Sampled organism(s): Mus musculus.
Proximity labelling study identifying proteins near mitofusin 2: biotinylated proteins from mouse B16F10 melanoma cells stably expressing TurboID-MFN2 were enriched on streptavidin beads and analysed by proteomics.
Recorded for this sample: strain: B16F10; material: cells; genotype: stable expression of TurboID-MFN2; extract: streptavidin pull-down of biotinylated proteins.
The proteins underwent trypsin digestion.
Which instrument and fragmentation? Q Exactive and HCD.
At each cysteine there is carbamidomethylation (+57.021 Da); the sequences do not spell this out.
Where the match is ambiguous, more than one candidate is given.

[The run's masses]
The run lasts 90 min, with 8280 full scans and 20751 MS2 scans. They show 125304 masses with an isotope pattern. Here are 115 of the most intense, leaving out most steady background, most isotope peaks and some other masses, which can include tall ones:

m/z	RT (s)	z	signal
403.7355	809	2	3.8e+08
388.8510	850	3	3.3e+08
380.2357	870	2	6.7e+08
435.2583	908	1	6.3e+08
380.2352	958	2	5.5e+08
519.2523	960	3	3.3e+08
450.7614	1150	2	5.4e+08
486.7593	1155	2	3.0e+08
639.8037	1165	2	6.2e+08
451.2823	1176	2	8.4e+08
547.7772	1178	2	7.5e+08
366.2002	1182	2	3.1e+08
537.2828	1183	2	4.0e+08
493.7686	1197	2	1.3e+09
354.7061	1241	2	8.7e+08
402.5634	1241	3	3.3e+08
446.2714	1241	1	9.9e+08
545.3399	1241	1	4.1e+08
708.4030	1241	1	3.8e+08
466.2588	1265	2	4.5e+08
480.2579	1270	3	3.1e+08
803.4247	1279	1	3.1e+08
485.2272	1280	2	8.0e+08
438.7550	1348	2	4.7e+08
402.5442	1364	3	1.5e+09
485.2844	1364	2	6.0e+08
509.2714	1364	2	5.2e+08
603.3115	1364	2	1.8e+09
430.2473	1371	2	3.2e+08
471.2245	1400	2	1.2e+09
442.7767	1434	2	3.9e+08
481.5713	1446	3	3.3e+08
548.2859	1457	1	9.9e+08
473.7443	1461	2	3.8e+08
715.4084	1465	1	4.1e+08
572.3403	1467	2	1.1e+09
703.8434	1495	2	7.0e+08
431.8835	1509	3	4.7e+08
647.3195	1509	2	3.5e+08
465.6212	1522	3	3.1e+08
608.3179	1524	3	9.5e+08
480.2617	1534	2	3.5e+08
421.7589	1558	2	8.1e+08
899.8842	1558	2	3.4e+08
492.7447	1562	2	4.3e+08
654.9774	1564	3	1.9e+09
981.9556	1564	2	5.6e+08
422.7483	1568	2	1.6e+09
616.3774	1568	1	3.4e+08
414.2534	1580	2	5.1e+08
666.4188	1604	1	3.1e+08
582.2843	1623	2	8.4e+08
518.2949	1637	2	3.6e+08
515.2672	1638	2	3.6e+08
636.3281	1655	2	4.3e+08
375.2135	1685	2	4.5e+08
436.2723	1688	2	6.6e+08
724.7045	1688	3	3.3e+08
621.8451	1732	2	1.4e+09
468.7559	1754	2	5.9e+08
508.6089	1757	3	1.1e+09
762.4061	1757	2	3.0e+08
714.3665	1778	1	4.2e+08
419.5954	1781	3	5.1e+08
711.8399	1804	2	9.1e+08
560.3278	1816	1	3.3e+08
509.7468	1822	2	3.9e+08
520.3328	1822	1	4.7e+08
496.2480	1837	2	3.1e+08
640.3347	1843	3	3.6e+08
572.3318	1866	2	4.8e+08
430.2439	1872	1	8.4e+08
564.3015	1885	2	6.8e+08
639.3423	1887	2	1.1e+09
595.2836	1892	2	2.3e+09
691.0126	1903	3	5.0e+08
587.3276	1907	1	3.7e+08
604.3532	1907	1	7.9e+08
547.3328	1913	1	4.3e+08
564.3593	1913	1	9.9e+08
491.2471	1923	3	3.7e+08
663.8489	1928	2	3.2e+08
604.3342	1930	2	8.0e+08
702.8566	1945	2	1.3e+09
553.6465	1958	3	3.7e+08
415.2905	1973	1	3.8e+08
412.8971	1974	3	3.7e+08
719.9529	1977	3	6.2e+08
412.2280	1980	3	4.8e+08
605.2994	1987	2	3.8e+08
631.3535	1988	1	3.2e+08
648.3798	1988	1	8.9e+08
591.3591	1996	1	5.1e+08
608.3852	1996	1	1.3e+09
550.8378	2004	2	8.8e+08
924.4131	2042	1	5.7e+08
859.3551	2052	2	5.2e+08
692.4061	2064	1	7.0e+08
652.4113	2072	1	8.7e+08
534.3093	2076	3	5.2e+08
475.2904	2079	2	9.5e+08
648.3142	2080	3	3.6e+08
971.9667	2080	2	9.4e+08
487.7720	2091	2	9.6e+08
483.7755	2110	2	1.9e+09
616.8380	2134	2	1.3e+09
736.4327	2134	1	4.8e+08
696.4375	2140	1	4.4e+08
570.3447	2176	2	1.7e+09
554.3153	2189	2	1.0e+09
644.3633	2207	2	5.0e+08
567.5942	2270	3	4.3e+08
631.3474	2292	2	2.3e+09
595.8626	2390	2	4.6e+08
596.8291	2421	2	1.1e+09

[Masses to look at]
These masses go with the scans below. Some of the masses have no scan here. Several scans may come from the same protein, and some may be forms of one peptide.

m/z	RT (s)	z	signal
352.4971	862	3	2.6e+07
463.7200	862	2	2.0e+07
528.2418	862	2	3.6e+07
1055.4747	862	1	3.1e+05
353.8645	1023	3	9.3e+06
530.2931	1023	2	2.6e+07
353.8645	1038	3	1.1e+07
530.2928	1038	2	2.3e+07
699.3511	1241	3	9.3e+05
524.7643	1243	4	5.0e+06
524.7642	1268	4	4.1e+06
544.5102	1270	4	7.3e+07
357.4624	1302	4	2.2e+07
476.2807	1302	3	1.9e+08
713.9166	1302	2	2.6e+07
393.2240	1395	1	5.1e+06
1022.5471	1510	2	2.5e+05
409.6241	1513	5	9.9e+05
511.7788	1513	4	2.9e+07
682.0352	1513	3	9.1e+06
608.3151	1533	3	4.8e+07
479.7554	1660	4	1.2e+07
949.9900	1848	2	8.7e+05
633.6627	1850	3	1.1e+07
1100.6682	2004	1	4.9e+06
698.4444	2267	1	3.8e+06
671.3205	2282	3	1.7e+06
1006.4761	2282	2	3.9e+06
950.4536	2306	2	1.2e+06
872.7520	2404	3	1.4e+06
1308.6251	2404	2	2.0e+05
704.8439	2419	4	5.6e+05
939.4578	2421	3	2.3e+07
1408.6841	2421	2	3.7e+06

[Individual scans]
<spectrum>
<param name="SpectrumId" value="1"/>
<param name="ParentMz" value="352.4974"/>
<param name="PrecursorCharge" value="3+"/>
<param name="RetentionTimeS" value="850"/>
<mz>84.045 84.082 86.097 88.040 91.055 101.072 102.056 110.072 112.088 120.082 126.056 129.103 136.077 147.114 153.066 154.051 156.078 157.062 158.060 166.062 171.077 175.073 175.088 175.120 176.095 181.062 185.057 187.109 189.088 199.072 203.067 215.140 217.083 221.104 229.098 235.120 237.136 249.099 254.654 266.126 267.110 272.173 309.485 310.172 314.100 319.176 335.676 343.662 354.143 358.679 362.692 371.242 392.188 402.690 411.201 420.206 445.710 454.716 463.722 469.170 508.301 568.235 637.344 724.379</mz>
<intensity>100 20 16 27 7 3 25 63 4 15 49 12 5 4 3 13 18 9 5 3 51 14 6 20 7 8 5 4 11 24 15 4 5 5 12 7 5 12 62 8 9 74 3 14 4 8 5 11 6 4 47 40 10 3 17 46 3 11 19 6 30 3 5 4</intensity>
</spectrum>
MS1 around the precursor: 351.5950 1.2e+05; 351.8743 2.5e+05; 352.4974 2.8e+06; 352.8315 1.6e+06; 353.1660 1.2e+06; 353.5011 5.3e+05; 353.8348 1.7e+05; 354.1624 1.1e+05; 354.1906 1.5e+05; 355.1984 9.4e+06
Fragment annotation:
84.05 E-H2O immonium
88.04 D immonium
102.06 a1
110.07 H immonium
112.09 R-NH3 immonium
175.07 int(SD-CO)
175.12 y1
185.06 int(SD-H2O)
189.09 a2
199.07 b2-H2O
203.07 int(SD)
217.08 b2
237.14 int(HV)
249.10 int(EH-H2O)
254.65 y4++
267.11 int(EH)
272.17 y2
309.49 y8+++
310.17 y5-H2O++
314.10 b3-H2O
319.18 y5++
354.14 int(SEH)
362.69 y6++
371.24 y3
411.20 y7-H2O++
420.21 y7++
454.72 y8-H2O++
463.72 y8++
469.17 int(DSEH)
508.30 y4
637.34 y5
724.38 y6
Putative IDs:
#1 ESDSEHVPR 99%
Protein: Kinectin (Ktn1, Q61595)

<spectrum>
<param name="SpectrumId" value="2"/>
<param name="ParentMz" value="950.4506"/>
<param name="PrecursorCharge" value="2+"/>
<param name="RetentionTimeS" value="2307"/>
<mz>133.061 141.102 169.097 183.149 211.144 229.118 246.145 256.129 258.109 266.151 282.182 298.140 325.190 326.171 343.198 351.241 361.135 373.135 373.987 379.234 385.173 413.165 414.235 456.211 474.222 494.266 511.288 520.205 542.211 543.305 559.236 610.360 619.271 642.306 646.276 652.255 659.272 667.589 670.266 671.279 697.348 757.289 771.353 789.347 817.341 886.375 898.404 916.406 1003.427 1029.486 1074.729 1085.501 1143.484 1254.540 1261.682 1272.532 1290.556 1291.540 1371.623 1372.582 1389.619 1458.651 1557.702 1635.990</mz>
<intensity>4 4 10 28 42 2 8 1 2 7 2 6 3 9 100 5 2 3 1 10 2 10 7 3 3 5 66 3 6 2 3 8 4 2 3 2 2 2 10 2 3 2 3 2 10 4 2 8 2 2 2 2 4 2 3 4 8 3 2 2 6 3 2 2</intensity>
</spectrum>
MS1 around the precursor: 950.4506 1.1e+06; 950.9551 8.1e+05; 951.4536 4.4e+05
Fragment annotation:
133.06 y1
141.10 int(PA-CO)
169.10 int(PA)
183.15 int(PL-CO)
211.14 int(PL)
229.12 y2-NH3
246.15 y2
256.13 int(ASP)
258.11 int(EQ)
266.15 int(PAP)
282.18 int(APL)
298.14 b3-H2O
325.19 y3-H2O
326.17 y3-NH3
343.20 y3
361.14 int(SDAS)
373.14 int(DEQ)
379.23 int(PAPL)
385.17 int(SPAE)
413.17 int(PAED)
414.24 y4
456.21 b5-H2O
474.22 b5
494.27 y5-NH3
511.29 y5
520.21 int(DEQF)
542.21 int(PAEDE)
610.36 y6
642.31 b7
670.27 int(PAEDEQ)
771.35 b8
886.38 b9
1143.48 b11
1272.53 b12-H2O
1290.56 b12
1371.62 b13-H2O
1372.58 b13-NH3
1389.62 b13
1557.70 b15
Putative IDs:
#1 LSDASPAEDEQFVPAPLN 99%
Protein: Kinectin (Ktn1, Q61595)

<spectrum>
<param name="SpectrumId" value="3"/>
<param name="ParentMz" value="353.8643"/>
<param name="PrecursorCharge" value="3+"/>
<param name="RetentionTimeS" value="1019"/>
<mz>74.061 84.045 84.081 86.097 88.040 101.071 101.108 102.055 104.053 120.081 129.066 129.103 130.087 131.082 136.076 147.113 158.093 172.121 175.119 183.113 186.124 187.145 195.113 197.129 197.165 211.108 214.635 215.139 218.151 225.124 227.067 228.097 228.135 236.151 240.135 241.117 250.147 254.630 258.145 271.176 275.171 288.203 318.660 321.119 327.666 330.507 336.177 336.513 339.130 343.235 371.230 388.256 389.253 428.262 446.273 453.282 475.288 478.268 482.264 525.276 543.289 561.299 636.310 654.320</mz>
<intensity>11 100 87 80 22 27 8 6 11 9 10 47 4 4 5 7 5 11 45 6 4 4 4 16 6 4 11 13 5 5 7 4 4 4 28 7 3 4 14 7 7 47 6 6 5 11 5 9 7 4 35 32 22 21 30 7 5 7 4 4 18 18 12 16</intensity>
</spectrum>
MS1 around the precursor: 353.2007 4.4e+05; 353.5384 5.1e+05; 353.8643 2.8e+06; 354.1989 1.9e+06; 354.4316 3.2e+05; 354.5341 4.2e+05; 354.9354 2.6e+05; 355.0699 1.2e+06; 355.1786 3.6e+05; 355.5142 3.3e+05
Fragment annotation:
74.06 T immonium
84.05 E-H2O immonium
84.08 K-NH3 immonium
86.10 L/I immonium
101.07 Q immonium
101.11 a1
102.06 E immonium
158.09 y1-NH3
175.12 y1
186.12 y3-H2O++
187.15 int(TL-CO)
197.13 int(TL-H2O)
214.64 y4-H2O++
215.14 int(TL)
240.14 b2-H2O
241.12 b2-NH3
250.15 b4++
258.15 b2
271.18 y2-NH3
288.20 y2
343.24 a3
371.23 b3
389.25 y3
428.26 y4-H2O
446.27 y4
482.26 b4-NH3
543.29 y5-H2O
561.30 y5
Putative IDs:
#1 KEIQN(deam)GTLR 99%
Protein: Kinectin (Ktn1, Q61595)

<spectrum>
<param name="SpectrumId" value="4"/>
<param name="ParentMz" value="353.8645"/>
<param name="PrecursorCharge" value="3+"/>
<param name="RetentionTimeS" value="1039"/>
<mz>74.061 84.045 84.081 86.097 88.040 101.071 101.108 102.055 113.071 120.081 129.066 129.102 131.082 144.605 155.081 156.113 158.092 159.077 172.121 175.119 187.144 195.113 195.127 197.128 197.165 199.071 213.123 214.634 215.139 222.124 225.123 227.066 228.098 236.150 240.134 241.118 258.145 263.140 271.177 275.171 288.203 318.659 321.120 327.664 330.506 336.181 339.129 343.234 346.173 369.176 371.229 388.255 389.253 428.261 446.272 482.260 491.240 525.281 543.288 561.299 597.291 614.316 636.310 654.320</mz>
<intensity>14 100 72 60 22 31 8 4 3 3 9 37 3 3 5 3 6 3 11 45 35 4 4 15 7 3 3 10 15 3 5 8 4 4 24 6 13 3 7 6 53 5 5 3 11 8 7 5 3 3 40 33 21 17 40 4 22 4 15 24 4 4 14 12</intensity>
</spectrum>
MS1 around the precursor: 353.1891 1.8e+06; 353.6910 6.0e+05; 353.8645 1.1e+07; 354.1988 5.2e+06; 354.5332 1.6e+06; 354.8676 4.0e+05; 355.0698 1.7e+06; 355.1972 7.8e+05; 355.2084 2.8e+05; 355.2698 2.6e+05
Same precursor as scan 3 and at about the same time. The peaks in common include that scan's b2, b3, y1, y2, y3, y4 and y5.
Fragment annotation:
74.06 T immonium
84.05 E-H2O immonium
84.08 K-NH3 immonium
86.10 L/I immonium
101.07 Q immonium
101.11 a1
102.06 E immonium
131.08 int(GT-CO)
144.61 y2++
158.09 y1-NH3
159.08 int(GT)
175.12 y1
187.14 int(TL-CO)
195.13 y3++
197.13 int(TL-H2O)
214.63 y4-H2O++
215.14 int(TL)
240.13 b2-H2O
241.12 b2-NH3
258.15 b2
271.18 y2-NH3
288.20 y2
336.18 y6-H2O++
343.23 a3
371.23 b3
389.25 y3
428.26 y4-H2O
446.27 y4
482.26 b4-NH3
543.29 y5-H2O
561.30 y5
597.29 b5-NH3
614.32 b5
Putative IDs:
#1 KEIQN(deam)GTLR 99%
Protein: Kinectin (Ktn1, Q61595)

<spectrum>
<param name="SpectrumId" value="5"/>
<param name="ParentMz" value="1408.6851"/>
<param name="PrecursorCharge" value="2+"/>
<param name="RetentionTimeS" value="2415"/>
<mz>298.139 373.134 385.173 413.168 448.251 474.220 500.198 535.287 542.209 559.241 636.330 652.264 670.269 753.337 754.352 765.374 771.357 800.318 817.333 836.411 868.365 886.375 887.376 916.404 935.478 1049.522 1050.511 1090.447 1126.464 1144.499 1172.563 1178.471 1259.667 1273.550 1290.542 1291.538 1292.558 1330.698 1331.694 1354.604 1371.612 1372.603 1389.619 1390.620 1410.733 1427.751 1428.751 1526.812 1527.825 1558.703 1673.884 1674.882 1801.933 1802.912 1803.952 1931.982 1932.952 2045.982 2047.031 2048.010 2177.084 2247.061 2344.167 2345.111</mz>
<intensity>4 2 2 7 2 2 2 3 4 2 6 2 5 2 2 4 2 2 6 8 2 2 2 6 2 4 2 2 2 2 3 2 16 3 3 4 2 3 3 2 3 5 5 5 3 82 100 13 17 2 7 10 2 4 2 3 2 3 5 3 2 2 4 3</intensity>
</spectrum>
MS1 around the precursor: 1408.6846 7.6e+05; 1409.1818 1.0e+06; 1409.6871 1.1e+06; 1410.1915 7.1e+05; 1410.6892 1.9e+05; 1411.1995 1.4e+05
Relative to scan 2, the neutral mass is about 916.47 Da heavier. Recurring here: scan 2's b5, b8, b9, b12 and b13. Shifted by that mass: that scan's y1 to 1049.52 (y10 here), y3 to 1259.67 (y12 here), y4 to 1330.70 (y13 here), y5 to 1427.75 (y14 here), y6 to 1526.81 (y15 here).
Fragment annotation:
298.14 b3-H2O
373.13 int(DEQ)
385.17 int(SPAE)
413.17 int(PAED)
448.25 y4
474.22 b5
535.29 y5
542.21 int(PAEDE)
636.33 y6
670.27 int(PAEDEQ)
753.34 b8-H2O
765.37 y7
771.36 b8
836.41 y8
868.37 b9-H2O
886.38 b9
935.48 y9
1049.52 y10
1126.46 b11-NH3
1259.67 y12
1290.54 b12
1291.54 b12 iso1
1330.70 y13
1331.69 y13 iso1
1371.61 b13-H2O
1372.60 b13-NH3
1389.62 b13
1390.62 b13 iso1
1410.73 y14-NH3
1427.75 y14
1428.75 y14 iso1
1526.81 y15
1527.83 y15 iso1
1673.88 y16
1674.88 y16 iso1
1801.93 y17
Putative IDs:
#1 LSDASPAEDEQFVPAPLNVAETSSSVR 99%
Protein: Kinectin (Ktn1, Q61595)

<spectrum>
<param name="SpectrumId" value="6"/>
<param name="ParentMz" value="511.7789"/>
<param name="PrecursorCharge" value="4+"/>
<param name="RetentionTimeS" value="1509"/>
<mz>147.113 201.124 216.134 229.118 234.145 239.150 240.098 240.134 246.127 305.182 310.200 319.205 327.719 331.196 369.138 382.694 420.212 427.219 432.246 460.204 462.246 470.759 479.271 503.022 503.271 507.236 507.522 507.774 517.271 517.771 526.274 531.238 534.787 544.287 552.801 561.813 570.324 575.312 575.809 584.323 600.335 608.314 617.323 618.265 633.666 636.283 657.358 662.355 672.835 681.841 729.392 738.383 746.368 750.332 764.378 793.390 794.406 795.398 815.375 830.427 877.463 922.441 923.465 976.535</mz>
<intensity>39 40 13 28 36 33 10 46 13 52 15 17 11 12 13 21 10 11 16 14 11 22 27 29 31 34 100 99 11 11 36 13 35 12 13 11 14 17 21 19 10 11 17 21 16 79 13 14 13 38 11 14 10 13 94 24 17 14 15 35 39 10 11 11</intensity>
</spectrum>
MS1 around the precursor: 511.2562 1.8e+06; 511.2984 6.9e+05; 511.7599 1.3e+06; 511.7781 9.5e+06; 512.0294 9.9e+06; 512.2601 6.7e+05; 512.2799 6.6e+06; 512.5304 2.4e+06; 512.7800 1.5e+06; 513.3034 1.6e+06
Fragment annotation:
147.11 y1
201.12 int(SL)
216.13 y2-H2O
234.15 y2
239.15 b2-H2O
240.13 b2-NH3
305.18 y3
382.69 y7++
420.21 y4
427.22 int(PSLE)
460.20 int(KESD)
462.25 b8-NH3++
470.76 b8++
507.24 y5
507.52 parent-NH3++++
507.77 parent-NH3++++ iso1
526.27 b9-NH3++
534.79 b9++
544.29 y10-NH3++
552.80 y10++
575.31 b10-H2O++
575.81 b10-NH3++
584.32 b10++
608.31 y11-H2O++
617.32 y11++
636.28 y6
672.84 y12-H2O++
681.84 y12++
738.38 y13++
746.37 y7-H2O
764.38 y7
830.43 y15++
877.46 y8
976.54 y9
Putative IDs:
#1 KQKPSLEEQVIKESDASK 99%
Protein: Kinectin (Ktn1, Q61595)
Probably co-isolated: VEMLM(ox)APSK [z=2] - b2 229.12, y3 331.20, y6 662.36, y7 793.39, y8 922.44

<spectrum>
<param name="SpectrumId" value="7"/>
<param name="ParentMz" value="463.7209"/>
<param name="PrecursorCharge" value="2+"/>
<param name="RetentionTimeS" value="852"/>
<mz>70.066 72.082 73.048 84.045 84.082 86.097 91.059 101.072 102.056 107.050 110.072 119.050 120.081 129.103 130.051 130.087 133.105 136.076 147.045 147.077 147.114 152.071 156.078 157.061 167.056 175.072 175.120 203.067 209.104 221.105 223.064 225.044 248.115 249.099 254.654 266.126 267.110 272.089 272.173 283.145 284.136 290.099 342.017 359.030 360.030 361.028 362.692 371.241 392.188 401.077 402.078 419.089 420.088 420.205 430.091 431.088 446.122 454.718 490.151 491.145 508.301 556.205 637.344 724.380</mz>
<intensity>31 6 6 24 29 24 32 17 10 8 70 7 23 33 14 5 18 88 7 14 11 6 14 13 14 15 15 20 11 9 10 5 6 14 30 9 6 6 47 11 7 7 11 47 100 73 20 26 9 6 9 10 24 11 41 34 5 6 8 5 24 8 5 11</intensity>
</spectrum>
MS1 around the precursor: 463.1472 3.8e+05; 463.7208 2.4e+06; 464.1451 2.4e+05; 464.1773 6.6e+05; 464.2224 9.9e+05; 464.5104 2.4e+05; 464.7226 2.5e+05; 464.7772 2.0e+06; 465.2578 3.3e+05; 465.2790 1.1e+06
Relative to scan 1, the neutral mass is about 129.04 Da lighter. The two peak together, so the shorter may have broken off the longer in the ion source. The peaks in common include scan 1's y2, y3, y4, y4++, y5, y6, y6++ and y7++.
Fragment annotation:
70.07 P immonium
72.08 V immonium
84.05 E-H2O immonium
102.06 E immonium
110.07 H immonium
175.07 a2
175.12 y1
203.07 b2
254.65 y4++
272.09 b3-H2O
272.17 y2
290.10 b3
362.69 y6++
371.24 y3
420.21 y7++
454.72 parent-H2O++
508.30 y4
556.21 b5
637.34 y5
724.38 y6
Putative IDs:
#1 SDSEHVPR 99%
Protein: Kinectin (Ktn1, Q61595)

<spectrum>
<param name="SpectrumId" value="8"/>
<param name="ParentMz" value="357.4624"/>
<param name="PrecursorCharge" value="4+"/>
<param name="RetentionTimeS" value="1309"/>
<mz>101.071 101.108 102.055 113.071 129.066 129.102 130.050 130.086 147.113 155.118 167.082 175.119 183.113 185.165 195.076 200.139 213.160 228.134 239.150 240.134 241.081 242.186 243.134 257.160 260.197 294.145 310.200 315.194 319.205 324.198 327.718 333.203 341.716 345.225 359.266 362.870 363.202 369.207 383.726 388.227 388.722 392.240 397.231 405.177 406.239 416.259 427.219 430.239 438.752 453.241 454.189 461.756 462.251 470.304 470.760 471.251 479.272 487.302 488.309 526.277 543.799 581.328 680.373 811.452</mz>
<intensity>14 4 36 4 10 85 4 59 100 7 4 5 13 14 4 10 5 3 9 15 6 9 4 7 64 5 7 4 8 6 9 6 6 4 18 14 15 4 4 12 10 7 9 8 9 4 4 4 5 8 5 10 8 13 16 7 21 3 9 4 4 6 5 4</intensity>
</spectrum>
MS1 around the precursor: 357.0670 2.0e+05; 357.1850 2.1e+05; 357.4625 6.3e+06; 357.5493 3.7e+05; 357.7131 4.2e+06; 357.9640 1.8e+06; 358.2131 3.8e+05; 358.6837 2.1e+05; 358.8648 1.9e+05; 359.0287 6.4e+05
Compared with scan 6, the neutral mass is about 617.27 Da lighter. Shared peaks include scan 6's b8++ and y1. Moved by the same mass: scan 6's y8 to 260.20 (y2 here), y9 to 359.27 (y3 here).
Fragment annotation:
101.07 Q immonium
101.11 a1
102.06 E immonium
129.10 y1-H2O
130.09 y1-NH3
147.11 y1
185.17 int(VI-CO)
200.14 int(QV-CO)
213.16 int(VI)
228.13 int(QV)
239.15 b2-H2O
240.13 b2-NH3
242.19 y2-H2O
243.13 int(LE)
257.16 b2
260.20 y2
333.20 b6-NH3++
341.72 b6++
359.27 y3
397.23 b7-H2O++
406.24 b7++
427.22 int(PSLE)
461.76 b8-H2O++
462.25 b8-NH3++
470.30 y4-NH3
470.76 b8++
526.28 b9-NH3++
Putative IDs:
#1 KQKPSLEEQVIK 99%
Protein: Kinectin (Ktn1, Q61595)

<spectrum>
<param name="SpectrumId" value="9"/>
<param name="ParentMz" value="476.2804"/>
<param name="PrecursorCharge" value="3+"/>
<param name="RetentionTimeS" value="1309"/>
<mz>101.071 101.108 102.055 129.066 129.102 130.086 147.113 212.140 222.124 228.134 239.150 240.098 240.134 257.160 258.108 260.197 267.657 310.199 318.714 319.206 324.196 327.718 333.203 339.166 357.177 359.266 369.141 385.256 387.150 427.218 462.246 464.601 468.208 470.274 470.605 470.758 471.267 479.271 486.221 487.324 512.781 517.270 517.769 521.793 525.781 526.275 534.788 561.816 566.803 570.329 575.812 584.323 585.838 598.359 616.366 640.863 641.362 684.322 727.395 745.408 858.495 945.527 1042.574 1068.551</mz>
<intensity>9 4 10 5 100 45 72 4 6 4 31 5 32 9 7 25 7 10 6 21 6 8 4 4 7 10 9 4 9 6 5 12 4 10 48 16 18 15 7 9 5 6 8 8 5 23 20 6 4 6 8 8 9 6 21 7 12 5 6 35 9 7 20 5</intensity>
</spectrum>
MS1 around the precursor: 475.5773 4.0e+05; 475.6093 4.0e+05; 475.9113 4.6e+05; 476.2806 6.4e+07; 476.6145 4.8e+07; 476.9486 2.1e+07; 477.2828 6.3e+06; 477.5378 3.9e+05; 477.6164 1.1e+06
The same neutral mass as scan 8, at another charge and at about the same time. Shared peaks include scan 8's b2, b8++, y1, y2 and y3.
Fragment annotation:
101.07 Q immonium
101.11 a1
102.06 E immonium
129.10 y1-H2O
130.09 y1-NH3
147.11 y1
228.13 int(QV)
239.15 b2-H2O
240.10 int(EQ-H2O)
240.13 b2-NH3
257.16 b2
258.11 int(EQ)
260.20 y2
333.20 b6-NH3++
339.17 int(EQV-H2O)
357.18 int(EQV)
359.27 y3
369.14 int(EEQ-H2O)
385.26 b3
387.15 int(EEQ)
427.22 int(PSLE)
462.25 b8-NH3++
470.27 parent-H2O+++
470.61 parent-NH3+++
470.76 b8++
486.22 int(EEQV)
487.32 y4
521.79 y9++
525.78 b9-H2O++
526.28 b9-NH3++
534.79 b9++
575.81 b10-NH3++
584.32 b10++
585.84 y10++
598.36 y5-H2O
616.37 y5
640.86 b11++
641.36 y11-NH3++
684.32 int(PSLEEQ)
727.40 y6-H2O
745.41 y6
858.50 y7
945.53 y8
1042.57 y9
Putative IDs:
#1 KQKPSLEEQVIK 99%
Protein: Kinectin (Ktn1, Q61595)

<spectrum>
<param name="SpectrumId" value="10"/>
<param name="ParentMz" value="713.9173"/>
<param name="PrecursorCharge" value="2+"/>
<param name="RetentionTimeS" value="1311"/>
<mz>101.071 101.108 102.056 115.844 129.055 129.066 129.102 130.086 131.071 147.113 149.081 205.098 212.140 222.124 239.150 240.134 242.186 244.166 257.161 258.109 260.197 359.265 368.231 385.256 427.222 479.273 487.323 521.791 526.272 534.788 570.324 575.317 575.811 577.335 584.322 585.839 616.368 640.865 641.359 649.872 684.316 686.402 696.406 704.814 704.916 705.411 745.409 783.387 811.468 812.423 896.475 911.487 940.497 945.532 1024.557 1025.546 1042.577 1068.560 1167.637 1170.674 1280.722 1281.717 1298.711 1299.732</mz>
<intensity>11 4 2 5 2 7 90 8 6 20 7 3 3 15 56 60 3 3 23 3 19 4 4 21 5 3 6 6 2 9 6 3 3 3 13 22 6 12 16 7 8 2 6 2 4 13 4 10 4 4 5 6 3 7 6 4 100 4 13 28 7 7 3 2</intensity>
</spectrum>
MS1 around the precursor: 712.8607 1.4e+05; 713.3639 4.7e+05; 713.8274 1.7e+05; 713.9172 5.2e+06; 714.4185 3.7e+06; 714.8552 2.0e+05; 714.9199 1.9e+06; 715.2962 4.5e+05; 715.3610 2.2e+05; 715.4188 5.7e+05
The same neutral mass as scan 8, in a different charge state and at about the same time. Shared peaks include that scan's b2, y1, y2 and y3.
Fragment annotation:
101.07 Q immonium
101.11 a1
102.06 E immonium
129.10 y1-H2O
130.09 y1-NH3
147.11 y1
239.15 b2-H2O
240.13 b2-NH3
242.19 y2-H2O
257.16 b2
258.11 int(EQ)
260.20 y2
359.27 y3
368.23 b3-NH3
385.26 b3
427.22 int(PSLE)
487.32 y4
521.79 y9++
526.27 b9-NH3++
534.79 b9++
575.32 b10-H2O++
575.81 b10-NH3++
584.32 b10++
585.84 y10++
616.37 y5
640.87 b11++
641.36 y11-NH3++
649.87 y11++
684.32 int(PSLEEQ)
704.92 parent-H2O++
745.41 y6
811.47 b7
945.53 y8
1025.55 y9-NH3
1042.58 y9
1068.56 b9
1167.64 b10
1170.67 y10
1280.72 b11
1281.72 y11-NH3
Putative IDs:
#1 KQKPSLEEQVIK 99%
Protein: Kinectin (Ktn1, Q61595)

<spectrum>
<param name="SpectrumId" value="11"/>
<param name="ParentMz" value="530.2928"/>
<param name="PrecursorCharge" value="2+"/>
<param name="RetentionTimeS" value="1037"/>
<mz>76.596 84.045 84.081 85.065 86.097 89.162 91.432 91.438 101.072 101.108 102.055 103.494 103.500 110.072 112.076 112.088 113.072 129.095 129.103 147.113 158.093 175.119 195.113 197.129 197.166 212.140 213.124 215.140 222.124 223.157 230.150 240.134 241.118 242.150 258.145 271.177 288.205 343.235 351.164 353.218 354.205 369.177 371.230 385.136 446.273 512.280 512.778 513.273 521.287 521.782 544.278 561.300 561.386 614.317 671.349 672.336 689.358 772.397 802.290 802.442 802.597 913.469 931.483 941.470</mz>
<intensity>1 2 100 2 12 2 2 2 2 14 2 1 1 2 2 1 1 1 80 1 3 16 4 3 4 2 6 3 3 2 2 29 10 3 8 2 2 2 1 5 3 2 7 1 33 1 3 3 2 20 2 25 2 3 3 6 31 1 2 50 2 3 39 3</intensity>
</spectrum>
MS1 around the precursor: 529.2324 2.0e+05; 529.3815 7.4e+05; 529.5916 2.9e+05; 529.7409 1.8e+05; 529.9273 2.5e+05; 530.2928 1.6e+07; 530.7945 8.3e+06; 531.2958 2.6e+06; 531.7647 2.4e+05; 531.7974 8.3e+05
The same neutral mass as scan 3, at another charge and at about the same time. Recurring here: scan 3's b2, b3, y1, y2, y4 and y5.
Fragment annotation:
84.05 E-H2O immonium
84.08 K-NH3 immonium
86.10 L/I immonium
101.07 Q immonium
101.11 a1
102.06 E immonium
112.09 R-NH3 immonium
158.09 y1-NH3
175.12 y1
197.13 int(TL-H2O)
215.14 int(TL)
230.15 a2
240.13 b2-H2O
241.12 b2-NH3
242.15 int(IQ)
258.15 b2
271.18 y2-NH3
288.21 y2
343.24 a3
353.22 b3-H2O
354.21 b3-NH3
371.23 b3
446.27 y4
521.29 parent-H2O++
521.78 parent-NH3++
544.28 y5-NH3
561.30 y5
614.32 b5
671.35 y6-H2O
672.34 y6-NH3
689.36 y6
802.44 y7
913.47 y8-H2O
931.48 y8
Putative IDs:
#1 KEIQN(deam)GTLR 99%
Protein: Kinectin (Ktn1, Q61595)

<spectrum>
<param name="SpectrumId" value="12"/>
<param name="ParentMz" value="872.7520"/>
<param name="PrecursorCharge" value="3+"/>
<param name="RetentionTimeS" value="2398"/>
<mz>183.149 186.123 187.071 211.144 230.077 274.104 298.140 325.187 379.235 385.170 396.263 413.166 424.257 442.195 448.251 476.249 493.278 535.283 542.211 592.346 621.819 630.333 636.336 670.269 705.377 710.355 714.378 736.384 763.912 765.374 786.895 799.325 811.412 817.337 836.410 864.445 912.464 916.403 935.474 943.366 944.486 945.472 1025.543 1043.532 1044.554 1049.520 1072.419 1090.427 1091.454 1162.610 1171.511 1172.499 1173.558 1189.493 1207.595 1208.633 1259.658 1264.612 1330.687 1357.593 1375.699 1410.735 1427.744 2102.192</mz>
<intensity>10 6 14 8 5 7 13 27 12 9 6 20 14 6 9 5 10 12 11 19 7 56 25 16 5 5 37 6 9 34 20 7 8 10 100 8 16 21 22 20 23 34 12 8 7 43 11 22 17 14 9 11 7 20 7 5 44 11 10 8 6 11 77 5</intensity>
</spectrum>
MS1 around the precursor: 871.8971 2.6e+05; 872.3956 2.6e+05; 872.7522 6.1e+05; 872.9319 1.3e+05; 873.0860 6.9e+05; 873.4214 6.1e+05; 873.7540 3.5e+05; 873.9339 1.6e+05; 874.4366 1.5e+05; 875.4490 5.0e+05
Compared with scan 5, the neutral mass is about 200.12 Da lighter. Shared peaks include scan 5's y6, y7, y8, y9, y10, y12, y13 and y14. Shifted by that mass: scan 5's b5 to 274.10 (b3 here), b12 to 1090.43 (b10 here), b13 to 1189.49 (b11 here).
Fragment annotation:
183.15 int(PL-CO)
187.07 b2
211.14 int(PL)
274.10 b3
298.14 int(PAE)
325.19 int(PLN)
379.24 int(PAPL)
385.17 int(SPAE)
413.17 int(PAED)
424.26 int(PLNV)
442.20 b5
448.25 y4
493.28 int(PAPLN)
535.28 y5
542.21 int(PAEDE)
592.35 int(PAPLNV)
621.82 y12-NH3++
630.33 y12++
636.34 y6
670.27 int(PAEDEQ)
705.38 y14-H2O++
714.38 y14++
763.91 y15++
765.37 y7
836.41 y8
935.47 y9
943.37 b9
1049.52 y10
1072.42 b10-H2O
1090.43 b10
1162.61 y11
1189.49 b11
1259.66 y12
1330.69 y13
1357.59 b13
1410.74 y14-NH3
1427.74 y14
Putative IDs:
#1 DASPAEDEQFVPAPLNVAETSSSVR 99%
Protein: Kinectin (Ktn1, Q61595)

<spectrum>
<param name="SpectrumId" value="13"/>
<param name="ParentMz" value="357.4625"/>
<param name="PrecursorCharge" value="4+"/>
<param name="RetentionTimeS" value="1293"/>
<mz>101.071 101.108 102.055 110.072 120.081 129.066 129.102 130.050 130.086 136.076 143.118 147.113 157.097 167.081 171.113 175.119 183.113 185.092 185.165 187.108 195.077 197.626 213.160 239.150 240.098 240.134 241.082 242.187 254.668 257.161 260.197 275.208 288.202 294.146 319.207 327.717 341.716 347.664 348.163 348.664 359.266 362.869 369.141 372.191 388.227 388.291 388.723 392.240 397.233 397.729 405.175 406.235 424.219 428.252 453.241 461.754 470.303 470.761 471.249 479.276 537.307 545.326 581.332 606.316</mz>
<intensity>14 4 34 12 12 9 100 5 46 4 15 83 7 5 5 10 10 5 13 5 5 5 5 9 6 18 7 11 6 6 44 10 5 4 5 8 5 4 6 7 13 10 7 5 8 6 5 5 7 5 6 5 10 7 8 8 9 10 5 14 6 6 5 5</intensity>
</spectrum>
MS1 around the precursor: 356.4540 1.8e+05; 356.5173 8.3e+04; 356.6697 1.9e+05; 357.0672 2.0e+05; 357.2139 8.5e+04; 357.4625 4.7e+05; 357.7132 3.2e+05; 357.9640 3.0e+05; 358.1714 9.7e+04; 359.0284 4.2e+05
The same precursor as scan 8 and at about the same time. Shared peaks include that scan's b2, b6++, b7++, b8++, y1, y2 and y3.
Fragment annotation:
101.07 Q immonium
101.11 a1
102.06 E immonium
120.08 b2-H2O++
129.10 y1-H2O
130.09 y1-NH3
147.11 y1
239.15 b2-H2O
240.13 b2-NH3
242.19 y2-H2O
257.16 b2
260.20 y2
341.72 b6++
359.27 y3
397.23 b7-H2O++
406.24 b7++
461.75 b8-H2O++
470.76 b8++
Putative IDs:
#1 KQKPSLEEQVIK 99%
Protein: Kinectin (Ktn1, Q61595)

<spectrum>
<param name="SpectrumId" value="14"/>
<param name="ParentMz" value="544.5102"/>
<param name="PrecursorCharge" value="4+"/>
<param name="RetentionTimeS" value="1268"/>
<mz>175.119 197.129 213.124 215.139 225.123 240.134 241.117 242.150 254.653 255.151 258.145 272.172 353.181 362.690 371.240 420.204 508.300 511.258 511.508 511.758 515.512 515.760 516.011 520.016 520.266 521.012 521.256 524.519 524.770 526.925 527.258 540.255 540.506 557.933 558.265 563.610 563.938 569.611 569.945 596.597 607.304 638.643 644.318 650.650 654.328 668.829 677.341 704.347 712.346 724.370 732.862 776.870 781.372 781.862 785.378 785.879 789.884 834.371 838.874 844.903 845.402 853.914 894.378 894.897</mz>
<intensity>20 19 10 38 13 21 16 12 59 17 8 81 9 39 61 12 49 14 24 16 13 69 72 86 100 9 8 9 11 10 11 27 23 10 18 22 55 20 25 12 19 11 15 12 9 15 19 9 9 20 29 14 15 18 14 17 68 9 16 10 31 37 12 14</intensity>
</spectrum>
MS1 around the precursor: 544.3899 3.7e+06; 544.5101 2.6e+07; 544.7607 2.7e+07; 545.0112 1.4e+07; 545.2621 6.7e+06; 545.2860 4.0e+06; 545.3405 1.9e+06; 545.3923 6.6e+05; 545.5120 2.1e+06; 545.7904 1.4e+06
Against scan 1, this peptide measures about 1119.54 Da heavier. Shared peaks include scan 1's y1, y2, y3, y4, y4++, y6, y6++ and y7++.
Fragment annotation:
175.12 y1
197.13 int(VP)
215.14 int(TL)
240.13 b2-H2O
241.12 b2-NH3
242.15 int(IQ)
254.65 y4++
258.15 b2
272.17 y2
362.69 y6++
371.24 y3
420.20 y7++
508.30 y4
520.02 parent-H3PO4++++
520.27 parent-H3PO4++++ iso1
540.26 parent-NH3++++
540.51 parent-NH3++++ iso1
677.34 b12-H3PO4++
704.35 y12-H3PO4++
724.37 y6
732.86 y13-H3PO4++
785.38 b14-H3PO4++
785.88 b14-H3PO4++ iso1
789.88 y14-H3PO4++
834.37 b14++
838.87 y14++
853.91 b15-H3PO4++
894.38 b15-NH3++
Putative IDs:
#1 KEIQNGTLRES(ph)DSEHVPR 80%
#2 KEIQNGT(ph)LRESDSEHVPR 10%
The site of the modification is ambiguous.
Protein: Kinectin (Ktn1, Q61595)

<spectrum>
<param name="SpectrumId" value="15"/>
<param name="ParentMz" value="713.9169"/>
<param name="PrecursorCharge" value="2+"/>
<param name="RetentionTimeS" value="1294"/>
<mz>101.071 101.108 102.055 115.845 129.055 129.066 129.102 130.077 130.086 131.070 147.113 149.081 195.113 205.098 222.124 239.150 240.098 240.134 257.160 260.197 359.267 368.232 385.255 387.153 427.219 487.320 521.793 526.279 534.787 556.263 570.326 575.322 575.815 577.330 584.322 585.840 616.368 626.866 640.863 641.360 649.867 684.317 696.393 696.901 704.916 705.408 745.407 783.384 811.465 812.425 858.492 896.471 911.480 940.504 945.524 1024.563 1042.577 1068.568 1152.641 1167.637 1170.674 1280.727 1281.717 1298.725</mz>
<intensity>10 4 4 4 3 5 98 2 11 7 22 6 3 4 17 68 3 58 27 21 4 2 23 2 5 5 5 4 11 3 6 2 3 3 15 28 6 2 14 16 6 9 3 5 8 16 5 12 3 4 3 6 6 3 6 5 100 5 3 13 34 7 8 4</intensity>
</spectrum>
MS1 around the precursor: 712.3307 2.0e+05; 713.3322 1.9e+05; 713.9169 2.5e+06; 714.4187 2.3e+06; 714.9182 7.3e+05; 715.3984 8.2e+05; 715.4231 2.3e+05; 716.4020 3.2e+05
Same neutral mass as scan 9, in a different charge state and at about the same time. The peaks in common include scan 9's y4, y5, y6, y7, y8, y9, y9++ and y10++.
Fragment annotation:
101.07 Q immonium
101.11 a1
102.06 E immonium
129.10 y1-H2O
130.09 y1-NH3
147.11 y1
239.15 b2-H2O
240.13 b2-NH3
257.16 b2
260.20 y2
359.27 y3
368.23 b3-NH3
385.26 b3
387.15 int(EEQ)
427.22 int(PSLE)
487.32 y4
521.79 y9++
526.28 b9-NH3++
534.79 b9++
556.26 int(PSLEE)
575.32 b10-H2O++
577.33 y10-NH3++
584.32 b10++
585.84 y10++
616.37 y5
640.86 b11++
641.36 y11-NH3++
649.87 y11++
684.32 int(PSLEEQ)
704.92 parent-H2O++
705.41 parent-NH3++
745.41 y6
811.47 b7
858.49 y7
940.50 b8
945.52 y8
1024.56 y9-H2O
1042.58 y9
1068.57 b9
1167.64 b10
1170.67 y10
1280.73 b11
1298.73 y11
Putative IDs:
#1 KQKPSLEEQVIK 99%
Protein: Kinectin (Ktn1, Q61595)

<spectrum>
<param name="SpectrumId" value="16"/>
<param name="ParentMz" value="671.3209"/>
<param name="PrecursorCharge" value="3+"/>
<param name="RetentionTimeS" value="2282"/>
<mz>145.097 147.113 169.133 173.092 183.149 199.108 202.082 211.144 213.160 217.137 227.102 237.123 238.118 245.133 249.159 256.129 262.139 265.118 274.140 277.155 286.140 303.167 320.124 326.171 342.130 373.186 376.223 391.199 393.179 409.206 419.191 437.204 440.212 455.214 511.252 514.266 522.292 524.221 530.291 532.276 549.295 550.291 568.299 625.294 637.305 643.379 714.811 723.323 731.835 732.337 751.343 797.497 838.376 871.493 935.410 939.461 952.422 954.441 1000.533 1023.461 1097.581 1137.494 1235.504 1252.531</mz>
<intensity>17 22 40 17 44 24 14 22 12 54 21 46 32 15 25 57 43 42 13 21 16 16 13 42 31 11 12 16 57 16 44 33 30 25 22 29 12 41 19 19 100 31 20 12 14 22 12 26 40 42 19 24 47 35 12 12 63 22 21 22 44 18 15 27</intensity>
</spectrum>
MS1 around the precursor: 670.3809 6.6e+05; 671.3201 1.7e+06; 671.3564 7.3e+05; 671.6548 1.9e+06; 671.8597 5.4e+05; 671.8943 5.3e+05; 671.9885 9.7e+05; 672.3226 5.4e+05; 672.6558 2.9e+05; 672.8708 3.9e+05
Fragment annotation:
145.10 a2
147.11 y1
173.09 b2
256.13 b3-H2O
262.14 y2
274.14 b3
326.17 int(PLD)
393.18 y3
409.21 a4
419.19 b4-H2O
437.20 b4
440.21 int(PLDN)
511.25 int(PLDNA)
522.29 a5
524.22 y4
532.28 b5-H2O
550.29 b5
625.29 int(PLDNAN)
637.31 y5
723.32 y13-NH3++
731.84 y13++
732.34 y13++ iso1
751.34 y6
838.38 y7
952.42 y8
1023.46 y9
1137.49 y10
1235.50 y11-NH3
1252.53 y11
Putative IDs:
#1 ATTYIPLDNANSNLMMDK 99%
Protein: a variant or close relative of Kinectin (Ktn1, Q61595)

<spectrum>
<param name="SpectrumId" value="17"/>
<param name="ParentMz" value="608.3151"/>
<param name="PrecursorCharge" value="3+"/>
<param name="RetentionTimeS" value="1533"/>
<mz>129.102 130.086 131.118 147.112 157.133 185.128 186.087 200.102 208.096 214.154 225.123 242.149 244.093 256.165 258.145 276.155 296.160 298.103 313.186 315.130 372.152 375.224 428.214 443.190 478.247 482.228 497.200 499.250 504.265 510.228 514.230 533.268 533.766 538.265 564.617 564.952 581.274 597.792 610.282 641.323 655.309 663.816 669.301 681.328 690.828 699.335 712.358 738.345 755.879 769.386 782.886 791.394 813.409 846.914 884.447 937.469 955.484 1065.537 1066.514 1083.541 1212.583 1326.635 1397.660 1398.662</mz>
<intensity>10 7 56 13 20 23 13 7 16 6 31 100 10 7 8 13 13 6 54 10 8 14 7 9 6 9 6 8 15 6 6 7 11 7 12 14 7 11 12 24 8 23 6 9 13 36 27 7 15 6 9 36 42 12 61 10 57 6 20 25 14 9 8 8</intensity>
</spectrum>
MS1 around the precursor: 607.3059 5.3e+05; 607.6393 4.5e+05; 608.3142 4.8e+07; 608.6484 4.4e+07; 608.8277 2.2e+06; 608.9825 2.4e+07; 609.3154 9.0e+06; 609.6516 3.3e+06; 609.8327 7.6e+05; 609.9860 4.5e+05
Fragment annotation:
129.10 y1-H2O
130.09 y1-NH3
147.11 y1
157.13 int(AL-CO)
185.13 int(AL)
186.09 int(AN)
200.10 int(QA)
214.15 a2
225.12 b2-NH3
242.15 b2
244.09 int(NE)
256.17 int(ALA)
258.15 y2-H2O
276.16 y2
296.16 b3-NH3
313.19 b3
315.13 int(ANE)
372.15 int(NEQ)
375.22 y3
428.21 int(LANE)
443.19 int(ANEQ)
478.25 y9++
504.27 y4
533.27 y10-H2O++
597.79 y11-H2O++
641.32 y5
655.31 y12-NH3++
663.82 y12++
690.83 y13-NH3++
699.34 y13++
712.36 y6
755.88 y14++
782.89 y15-NH3++
791.39 y15++
813.41 y7
846.91 y16-NH3++
884.45 y8
937.47 y9-H2O
955.48 y9
1065.54 y10-H2O
1066.51 y10-NH3
1083.54 y10
1212.58 y11
1326.64 y12
1397.66 y13
1398.66 y13 iso1
Putative IDs:
#1 LQALANEQAATAHEVEK 99%
Protein: a variant or close relative of Kinectin (Ktn1, Q61595)

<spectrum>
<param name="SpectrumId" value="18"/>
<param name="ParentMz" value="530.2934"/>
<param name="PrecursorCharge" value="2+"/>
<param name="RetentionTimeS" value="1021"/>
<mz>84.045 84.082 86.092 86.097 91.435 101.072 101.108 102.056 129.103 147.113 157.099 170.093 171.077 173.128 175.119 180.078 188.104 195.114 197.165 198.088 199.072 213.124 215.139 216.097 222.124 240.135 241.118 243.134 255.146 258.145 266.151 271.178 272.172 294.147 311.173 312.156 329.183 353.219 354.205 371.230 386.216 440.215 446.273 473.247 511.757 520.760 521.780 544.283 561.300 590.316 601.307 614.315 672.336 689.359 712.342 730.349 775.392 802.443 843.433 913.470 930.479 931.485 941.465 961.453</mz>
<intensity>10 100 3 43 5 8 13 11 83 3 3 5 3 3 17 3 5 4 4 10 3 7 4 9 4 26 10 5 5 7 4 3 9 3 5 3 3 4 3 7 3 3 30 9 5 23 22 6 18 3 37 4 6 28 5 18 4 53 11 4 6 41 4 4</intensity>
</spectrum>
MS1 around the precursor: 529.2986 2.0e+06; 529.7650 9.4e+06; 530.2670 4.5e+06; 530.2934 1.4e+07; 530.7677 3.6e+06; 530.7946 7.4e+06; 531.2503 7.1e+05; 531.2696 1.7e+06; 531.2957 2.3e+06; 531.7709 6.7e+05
Same neutral mass as scan 4, at another charge and at about the same time. The peaks in common include that scan's b2, b3, b5, y1, y4 and y5.
Fragment annotation:
84.05 E-H2O immonium
84.08 K-NH3 immonium
86.10 L/I immonium
101.07 Q immonium
101.11 a1
102.06 E immonium
175.12 y1
215.14 int(TL)
240.14 b2-H2O
241.12 b2-NH3
243.13 int(EI)
258.15 b2
271.18 y2-NH3
353.22 b3-H2O
354.21 b3-NH3
371.23 b3
446.27 y4
521.78 parent-NH3++
561.30 y5
614.32 b5
672.34 y6-NH3
689.36 y6
802.44 y7
913.47 y8-H2O
931.49 y8
Putative IDs:
#1 KEIQN(deam)GTLR 99%
Protein: Kinectin (Ktn1, Q61595)

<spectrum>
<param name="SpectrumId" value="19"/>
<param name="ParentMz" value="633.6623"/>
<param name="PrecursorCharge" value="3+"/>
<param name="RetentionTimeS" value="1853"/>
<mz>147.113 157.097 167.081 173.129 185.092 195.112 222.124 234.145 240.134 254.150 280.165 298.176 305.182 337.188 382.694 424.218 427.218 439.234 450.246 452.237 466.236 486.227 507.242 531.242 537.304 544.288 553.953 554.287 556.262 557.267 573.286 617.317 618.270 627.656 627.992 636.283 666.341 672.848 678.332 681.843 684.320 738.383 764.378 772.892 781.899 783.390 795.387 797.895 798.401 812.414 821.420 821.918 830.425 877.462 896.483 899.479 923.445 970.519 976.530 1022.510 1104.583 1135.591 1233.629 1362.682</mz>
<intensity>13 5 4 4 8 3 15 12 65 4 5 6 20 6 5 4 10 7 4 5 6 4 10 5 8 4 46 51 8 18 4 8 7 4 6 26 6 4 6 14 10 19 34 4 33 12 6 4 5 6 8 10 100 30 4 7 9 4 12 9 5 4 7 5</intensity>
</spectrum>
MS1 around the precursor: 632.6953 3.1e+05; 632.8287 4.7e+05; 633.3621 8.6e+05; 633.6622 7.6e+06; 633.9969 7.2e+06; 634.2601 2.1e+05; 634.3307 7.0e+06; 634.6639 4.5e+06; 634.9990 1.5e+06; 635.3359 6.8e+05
Against scan 6, the neutral mass is about 145.12 Da lighter. Shared peaks include scan 6's y7, y7++, y8, y9, y11++, y12++, y13++ and y15++.
Fragment annotation:
147.11 y1
157.10 int(PS-CO)
167.08 int(PS-H2O)
185.09 int(PS)
222.12 b2-H2O
234.15 y2
240.13 b2
280.17 int(PSL-H2O)
298.18 int(PSL)
305.18 y3
337.19 b3
382.69 y7++
424.22 b4
427.22 int(PSLE)
439.23 y8++
507.24 y5
537.30 b5
544.29 y10-NH3++
553.95 y15+++
554.29 y15+++ iso1
556.26 int(PSLEE)
617.32 y11++
618.27 y6-H2O
627.66 parent-H2O+++
627.99 parent-NH3+++
636.28 y6
666.34 b6
681.84 y12++
684.32 int(PSLEEQ)
738.38 y13++
764.38 y7
772.89 y14-H2O++
781.90 y14++
795.39 b7
797.90 b14++
798.40 b14++ iso1
821.42 y15-H2O++
821.92 y15-NH3++
830.43 y15++
877.46 y8
923.45 b8
976.53 y9
1022.51 b9
1104.58 y10
1135.59 b10
1233.63 y11
1362.68 y12
Putative IDs:
#1 (pyro)-QKPSLEEQVIKESDASK 99%
Protein: Kinectin (Ktn1, Q61595)

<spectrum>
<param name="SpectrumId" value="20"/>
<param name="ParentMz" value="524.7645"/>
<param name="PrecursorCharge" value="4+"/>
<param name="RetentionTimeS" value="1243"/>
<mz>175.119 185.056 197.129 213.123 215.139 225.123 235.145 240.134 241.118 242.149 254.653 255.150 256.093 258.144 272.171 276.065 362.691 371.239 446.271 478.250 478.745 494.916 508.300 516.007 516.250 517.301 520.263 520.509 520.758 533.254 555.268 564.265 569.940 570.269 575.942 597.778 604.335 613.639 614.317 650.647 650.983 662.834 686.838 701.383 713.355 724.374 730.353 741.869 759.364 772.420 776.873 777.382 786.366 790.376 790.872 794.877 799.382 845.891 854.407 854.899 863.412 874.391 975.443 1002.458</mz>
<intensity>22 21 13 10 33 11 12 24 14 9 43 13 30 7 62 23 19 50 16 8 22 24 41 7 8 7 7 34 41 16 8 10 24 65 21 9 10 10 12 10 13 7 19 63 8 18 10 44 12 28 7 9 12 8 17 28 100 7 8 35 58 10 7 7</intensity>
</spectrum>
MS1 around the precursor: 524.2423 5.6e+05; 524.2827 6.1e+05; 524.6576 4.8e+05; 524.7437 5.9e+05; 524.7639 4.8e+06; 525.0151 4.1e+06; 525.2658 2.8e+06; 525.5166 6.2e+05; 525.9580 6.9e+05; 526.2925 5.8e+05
Relative to scan 18, this peptide measures about 1036.46 Da heavier. Recurring here: scan 18's b2, b5 and y1.
Fragment annotation:
175.12 y1
197.13 int(VP)
215.14 int(TL)
240.13 b2-H2O
241.12 b2-NH3
242.15 int(IQ)
254.65 y4++
258.14 b2
272.17 y2
362.69 y6++
371.24 y3
494.92 y13+++
508.30 y4
520.26 parent-H2O++++
520.51 parent-NH3++++
520.76 parent-NH3++++ iso1
533.25 y14+++
575.94 b15+++
597.78 y10-NH3++
613.64 y16+++
614.32 b5
662.83 y11++
686.84 b12++
713.36 y12++
724.37 y6
730.35 b13++
741.87 y13++
786.37 b14-NH3++
790.38 y14-H2O++
790.87 y14-NH3++
794.88 b14++
799.38 y14++
854.41 b15-H2O++
854.90 b15-NH3++
863.41 b15++
Putative IDs:
#1 KEIQN(deam)GTLRESDSEHVPR 99%
Protein: Kinectin (Ktn1, Q61595)

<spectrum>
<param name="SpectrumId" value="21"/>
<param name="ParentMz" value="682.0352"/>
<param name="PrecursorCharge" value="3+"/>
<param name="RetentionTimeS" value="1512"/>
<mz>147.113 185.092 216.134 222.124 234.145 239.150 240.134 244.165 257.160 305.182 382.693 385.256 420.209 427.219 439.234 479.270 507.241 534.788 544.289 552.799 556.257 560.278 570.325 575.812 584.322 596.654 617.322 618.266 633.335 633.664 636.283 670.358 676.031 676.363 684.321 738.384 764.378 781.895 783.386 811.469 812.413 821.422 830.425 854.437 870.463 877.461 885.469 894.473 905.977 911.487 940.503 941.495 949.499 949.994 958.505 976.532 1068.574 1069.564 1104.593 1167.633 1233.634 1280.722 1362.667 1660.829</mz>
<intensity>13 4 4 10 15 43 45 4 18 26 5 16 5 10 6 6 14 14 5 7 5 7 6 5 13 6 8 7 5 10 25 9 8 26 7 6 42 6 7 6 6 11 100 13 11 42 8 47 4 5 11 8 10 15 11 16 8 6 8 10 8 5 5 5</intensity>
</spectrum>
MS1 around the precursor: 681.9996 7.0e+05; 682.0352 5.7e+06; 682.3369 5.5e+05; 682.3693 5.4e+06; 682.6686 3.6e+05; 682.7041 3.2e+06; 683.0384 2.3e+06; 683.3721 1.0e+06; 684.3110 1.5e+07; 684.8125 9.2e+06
Same neutral mass as scan 6, at another charge and at about the same time. Shared peaks include that scan's y7, y7++, y8, y9, y10++, y11++, y13++ and y15++.
Fragment annotation:
147.11 y1
185.09 int(PS)
216.13 y2-H2O
234.15 y2
239.15 b2-H2O
240.13 b2-NH3
257.16 b2
305.18 y3
382.69 y7++
385.26 b3
420.21 y4
427.22 int(PSLE)
439.23 y8++
507.24 y5
534.79 b9++
544.29 y10-NH3++
552.80 y10++
575.81 b10-NH3++
584.32 b10++
596.65 y16+++
617.32 y11++
636.28 y6
676.03 parent-H2O+++
676.36 parent-NH3+++
684.32 int(PSLEEQ)
738.38 y13++
764.38 y7
781.90 y14++
811.47 b7
821.42 y15-H2O++
830.43 y15++
870.46 b15++
877.46 y8
885.47 y16-H2O++
894.47 y16++
905.98 b16++
940.50 b8
949.50 b17++
949.99 y17-NH3++
958.51 y17++
976.53 y9
1068.57 b9
1104.59 y10
1167.63 b10
1233.63 y11
1280.72 b11
1362.67 y12
Putative IDs:
#1 KQKPSLEEQVIKESDASK 99%
Protein: Kinectin (Ktn1, Q61595)

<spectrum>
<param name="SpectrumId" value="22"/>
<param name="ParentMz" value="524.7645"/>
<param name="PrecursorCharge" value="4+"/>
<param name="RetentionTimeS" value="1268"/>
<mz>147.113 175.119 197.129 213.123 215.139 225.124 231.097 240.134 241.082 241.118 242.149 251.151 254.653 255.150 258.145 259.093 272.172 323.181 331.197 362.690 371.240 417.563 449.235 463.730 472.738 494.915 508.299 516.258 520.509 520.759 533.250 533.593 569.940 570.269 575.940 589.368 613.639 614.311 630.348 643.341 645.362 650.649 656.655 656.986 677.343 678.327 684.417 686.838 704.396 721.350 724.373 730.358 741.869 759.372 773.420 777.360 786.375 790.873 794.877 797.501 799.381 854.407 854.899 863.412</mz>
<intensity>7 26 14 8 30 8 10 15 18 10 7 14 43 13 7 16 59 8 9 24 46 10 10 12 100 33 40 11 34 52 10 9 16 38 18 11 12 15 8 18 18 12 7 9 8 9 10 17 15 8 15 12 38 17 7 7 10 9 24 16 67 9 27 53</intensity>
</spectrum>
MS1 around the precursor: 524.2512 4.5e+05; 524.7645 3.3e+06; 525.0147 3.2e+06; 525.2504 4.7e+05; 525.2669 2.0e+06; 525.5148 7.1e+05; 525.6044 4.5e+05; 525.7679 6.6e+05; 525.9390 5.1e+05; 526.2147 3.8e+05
The same precursor as scan 20 and at about the same time. Shared peaks include that scan's y4, y4++, y6, y6++, y13++, y13+++, y14++ and y16+++.
Fragment annotation:
175.12 y1
197.13 int(VP)
215.14 int(TL)
240.13 b2-H2O
241.12 b2-NH3
242.15 int(IQ)
254.65 y4++
258.15 b2
272.17 y2
362.69 y6++
371.24 y3
494.92 y13+++
508.30 y4
520.51 parent-NH3++++
520.76 parent-NH3++++ iso1
575.94 b15+++
613.64 y16+++
614.31 b5
656.66 y17+++
656.99 y17+++ iso1
678.33 b12-NH3++
686.84 b12++
721.35 b13-H2O++
724.37 y6
730.36 b13++
741.87 y13++
790.87 y14-NH3++
794.88 b14++
799.38 y14++
854.41 b15-H2O++
854.90 b15-NH3++
863.41 b15++
Putative IDs:
#1 KEIQN(deam)GTLRESDSEHVPR 99%
Protein: Kinectin (Ktn1, Q61595)

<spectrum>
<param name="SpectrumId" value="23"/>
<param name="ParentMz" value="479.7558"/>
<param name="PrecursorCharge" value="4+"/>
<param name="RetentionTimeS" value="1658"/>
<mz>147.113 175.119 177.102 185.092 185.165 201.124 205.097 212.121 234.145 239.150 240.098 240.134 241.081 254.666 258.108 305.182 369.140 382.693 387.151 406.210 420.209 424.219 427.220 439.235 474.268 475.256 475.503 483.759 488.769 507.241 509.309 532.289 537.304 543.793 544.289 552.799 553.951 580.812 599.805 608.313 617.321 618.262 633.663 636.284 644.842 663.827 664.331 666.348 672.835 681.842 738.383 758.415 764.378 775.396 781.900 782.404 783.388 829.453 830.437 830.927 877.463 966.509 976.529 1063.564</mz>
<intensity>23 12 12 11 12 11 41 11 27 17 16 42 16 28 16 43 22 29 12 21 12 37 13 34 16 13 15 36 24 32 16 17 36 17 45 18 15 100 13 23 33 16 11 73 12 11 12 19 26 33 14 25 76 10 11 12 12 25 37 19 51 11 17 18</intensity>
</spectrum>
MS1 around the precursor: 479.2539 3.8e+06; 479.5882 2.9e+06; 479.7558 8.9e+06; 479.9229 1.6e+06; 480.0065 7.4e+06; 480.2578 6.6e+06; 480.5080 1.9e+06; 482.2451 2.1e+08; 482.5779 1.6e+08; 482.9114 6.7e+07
Compared with scan 19, the neutral mass is about 17.03 Da heavier. Recurring here: that scan's y8, y8++, y9, y11++, y12++, y13++, y14++ and y15+++.
Fragment annotation:
147.11 y1
185.09 int(PS)
201.12 int(SL)
212.12 b4-H2O++
234.15 y2
239.15 b2-H2O
240.10 int(EQ-H2O)
240.13 b2-NH3
258.11 int(EQ)
305.18 y3
369.14 int(EEQ-H2O)
382.69 y7++
387.15 int(EEQ)
420.21 y4
424.22 b4-NH3
427.22 int(PSLE)
439.24 y8++
475.26 parent-H2O++++
475.50 parent-NH3++++
488.77 y9++
507.24 y5
537.30 b5-NH3
543.79 y10-H2O++
544.29 y10-NH3++
552.80 y10++
553.95 y15+++
608.31 y11-H2O++
617.32 y11++
636.28 y6
666.35 b6-NH3
672.84 y12-H2O++
681.84 y12++
738.38 y13++
764.38 y7
781.90 y14++
782.40 y14++ iso1
877.46 y8
976.53 y9
Putative IDs:
#1 QKPSLEEQVIKESDASK 99%
Protein: Kinectin (Ktn1, Q61595)
Probably co-isolated: FGAPPHAGGGIGLER [z=3] - y1 175.12, b2 205.10, y4 474.27, y8 758.42, y9 829.45, y10 966.51, y11 1063.56

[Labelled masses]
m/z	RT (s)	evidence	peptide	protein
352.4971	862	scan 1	ESDSEHVPR	Ktn1
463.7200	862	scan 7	SDSEHVPR	Ktn1
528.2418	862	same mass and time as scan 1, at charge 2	ESDSEHVPR	Ktn1
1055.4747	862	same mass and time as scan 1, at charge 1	ESDSEHVPR	Ktn1
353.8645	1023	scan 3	KEIQN(deam)GTLR	Ktn1
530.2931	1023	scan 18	KEIQN(deam)GTLR	Ktn1
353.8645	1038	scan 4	KEIQN(deam)GTLR	Ktn1
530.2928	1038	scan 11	KEIQN(deam)GTLR	Ktn1
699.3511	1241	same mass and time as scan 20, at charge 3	KEIQN(deam)GTLRESDSEHVPR	Ktn1
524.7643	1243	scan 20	KEIQN(deam)GTLRESDSEHVPR	Ktn1
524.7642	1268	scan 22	KEIQN(deam)GTLRESDSEHVPR	Ktn1
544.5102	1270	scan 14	KEIQNGTLRES(ph)DSEHVPR (site uncertain)	Ktn1
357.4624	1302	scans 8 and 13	KQKPSLEEQVIK	Ktn1
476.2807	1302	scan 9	KQKPSLEEQVIK	Ktn1
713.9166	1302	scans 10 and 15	KQKPSLEEQVIK	Ktn1
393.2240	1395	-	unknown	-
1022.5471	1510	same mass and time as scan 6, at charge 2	KQKPSLEEQVIKESDASK	Ktn1
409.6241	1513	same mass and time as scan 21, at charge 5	KQKPSLEEQVIKESDASK	Ktn1
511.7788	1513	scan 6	KQKPSLEEQVIKESDASK	Ktn1
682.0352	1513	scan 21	KQKPSLEEQVIKESDASK	Ktn1
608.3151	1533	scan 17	LQALANEQAATAHEVEK	a variant or close relative of Ktn1
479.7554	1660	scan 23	QKPSLEEQVIKESDASK	Ktn1
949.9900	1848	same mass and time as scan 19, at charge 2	(pyro)-QKPSLEEQVIKESDASK	Ktn1
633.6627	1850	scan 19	(pyro)-QKPSLEEQVIKESDASK	Ktn1
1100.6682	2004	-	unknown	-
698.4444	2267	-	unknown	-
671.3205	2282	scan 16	ATTYIPLDNANSNLMMDK	a variant or close relative of Ktn1
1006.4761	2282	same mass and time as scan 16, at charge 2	ATTYIPLDNANSNLMMDK	a variant or close relative of Ktn1
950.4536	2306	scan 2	LSDASPAEDEQFVPAPLN	Ktn1
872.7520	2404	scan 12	DASPAEDEQFVPAPLNVAETSSSVR	Ktn1
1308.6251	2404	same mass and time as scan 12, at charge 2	DASPAEDEQFVPAPLNVAETSSSVR	Ktn1
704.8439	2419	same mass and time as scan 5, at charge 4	LSDASPAEDEQFVPAPLNVAETSSSVR	Ktn1
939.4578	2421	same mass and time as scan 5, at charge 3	LSDASPAEDEQFVPAPLNVAETSSSVR	Ktn1
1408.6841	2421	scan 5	LSDASPAEDEQFVPAPLNVAETSSSVR	Ktn1

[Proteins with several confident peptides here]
- Scans 1, 2, 3, 4, 5, 6, 7, 8, 9, 10, 11, 12, 13, 14, 15, 16, 17, 18, 19, 20, 21, 22 and 23: 12 peptides of Kinectin (Ktn1, Q61595) or of its close relatives.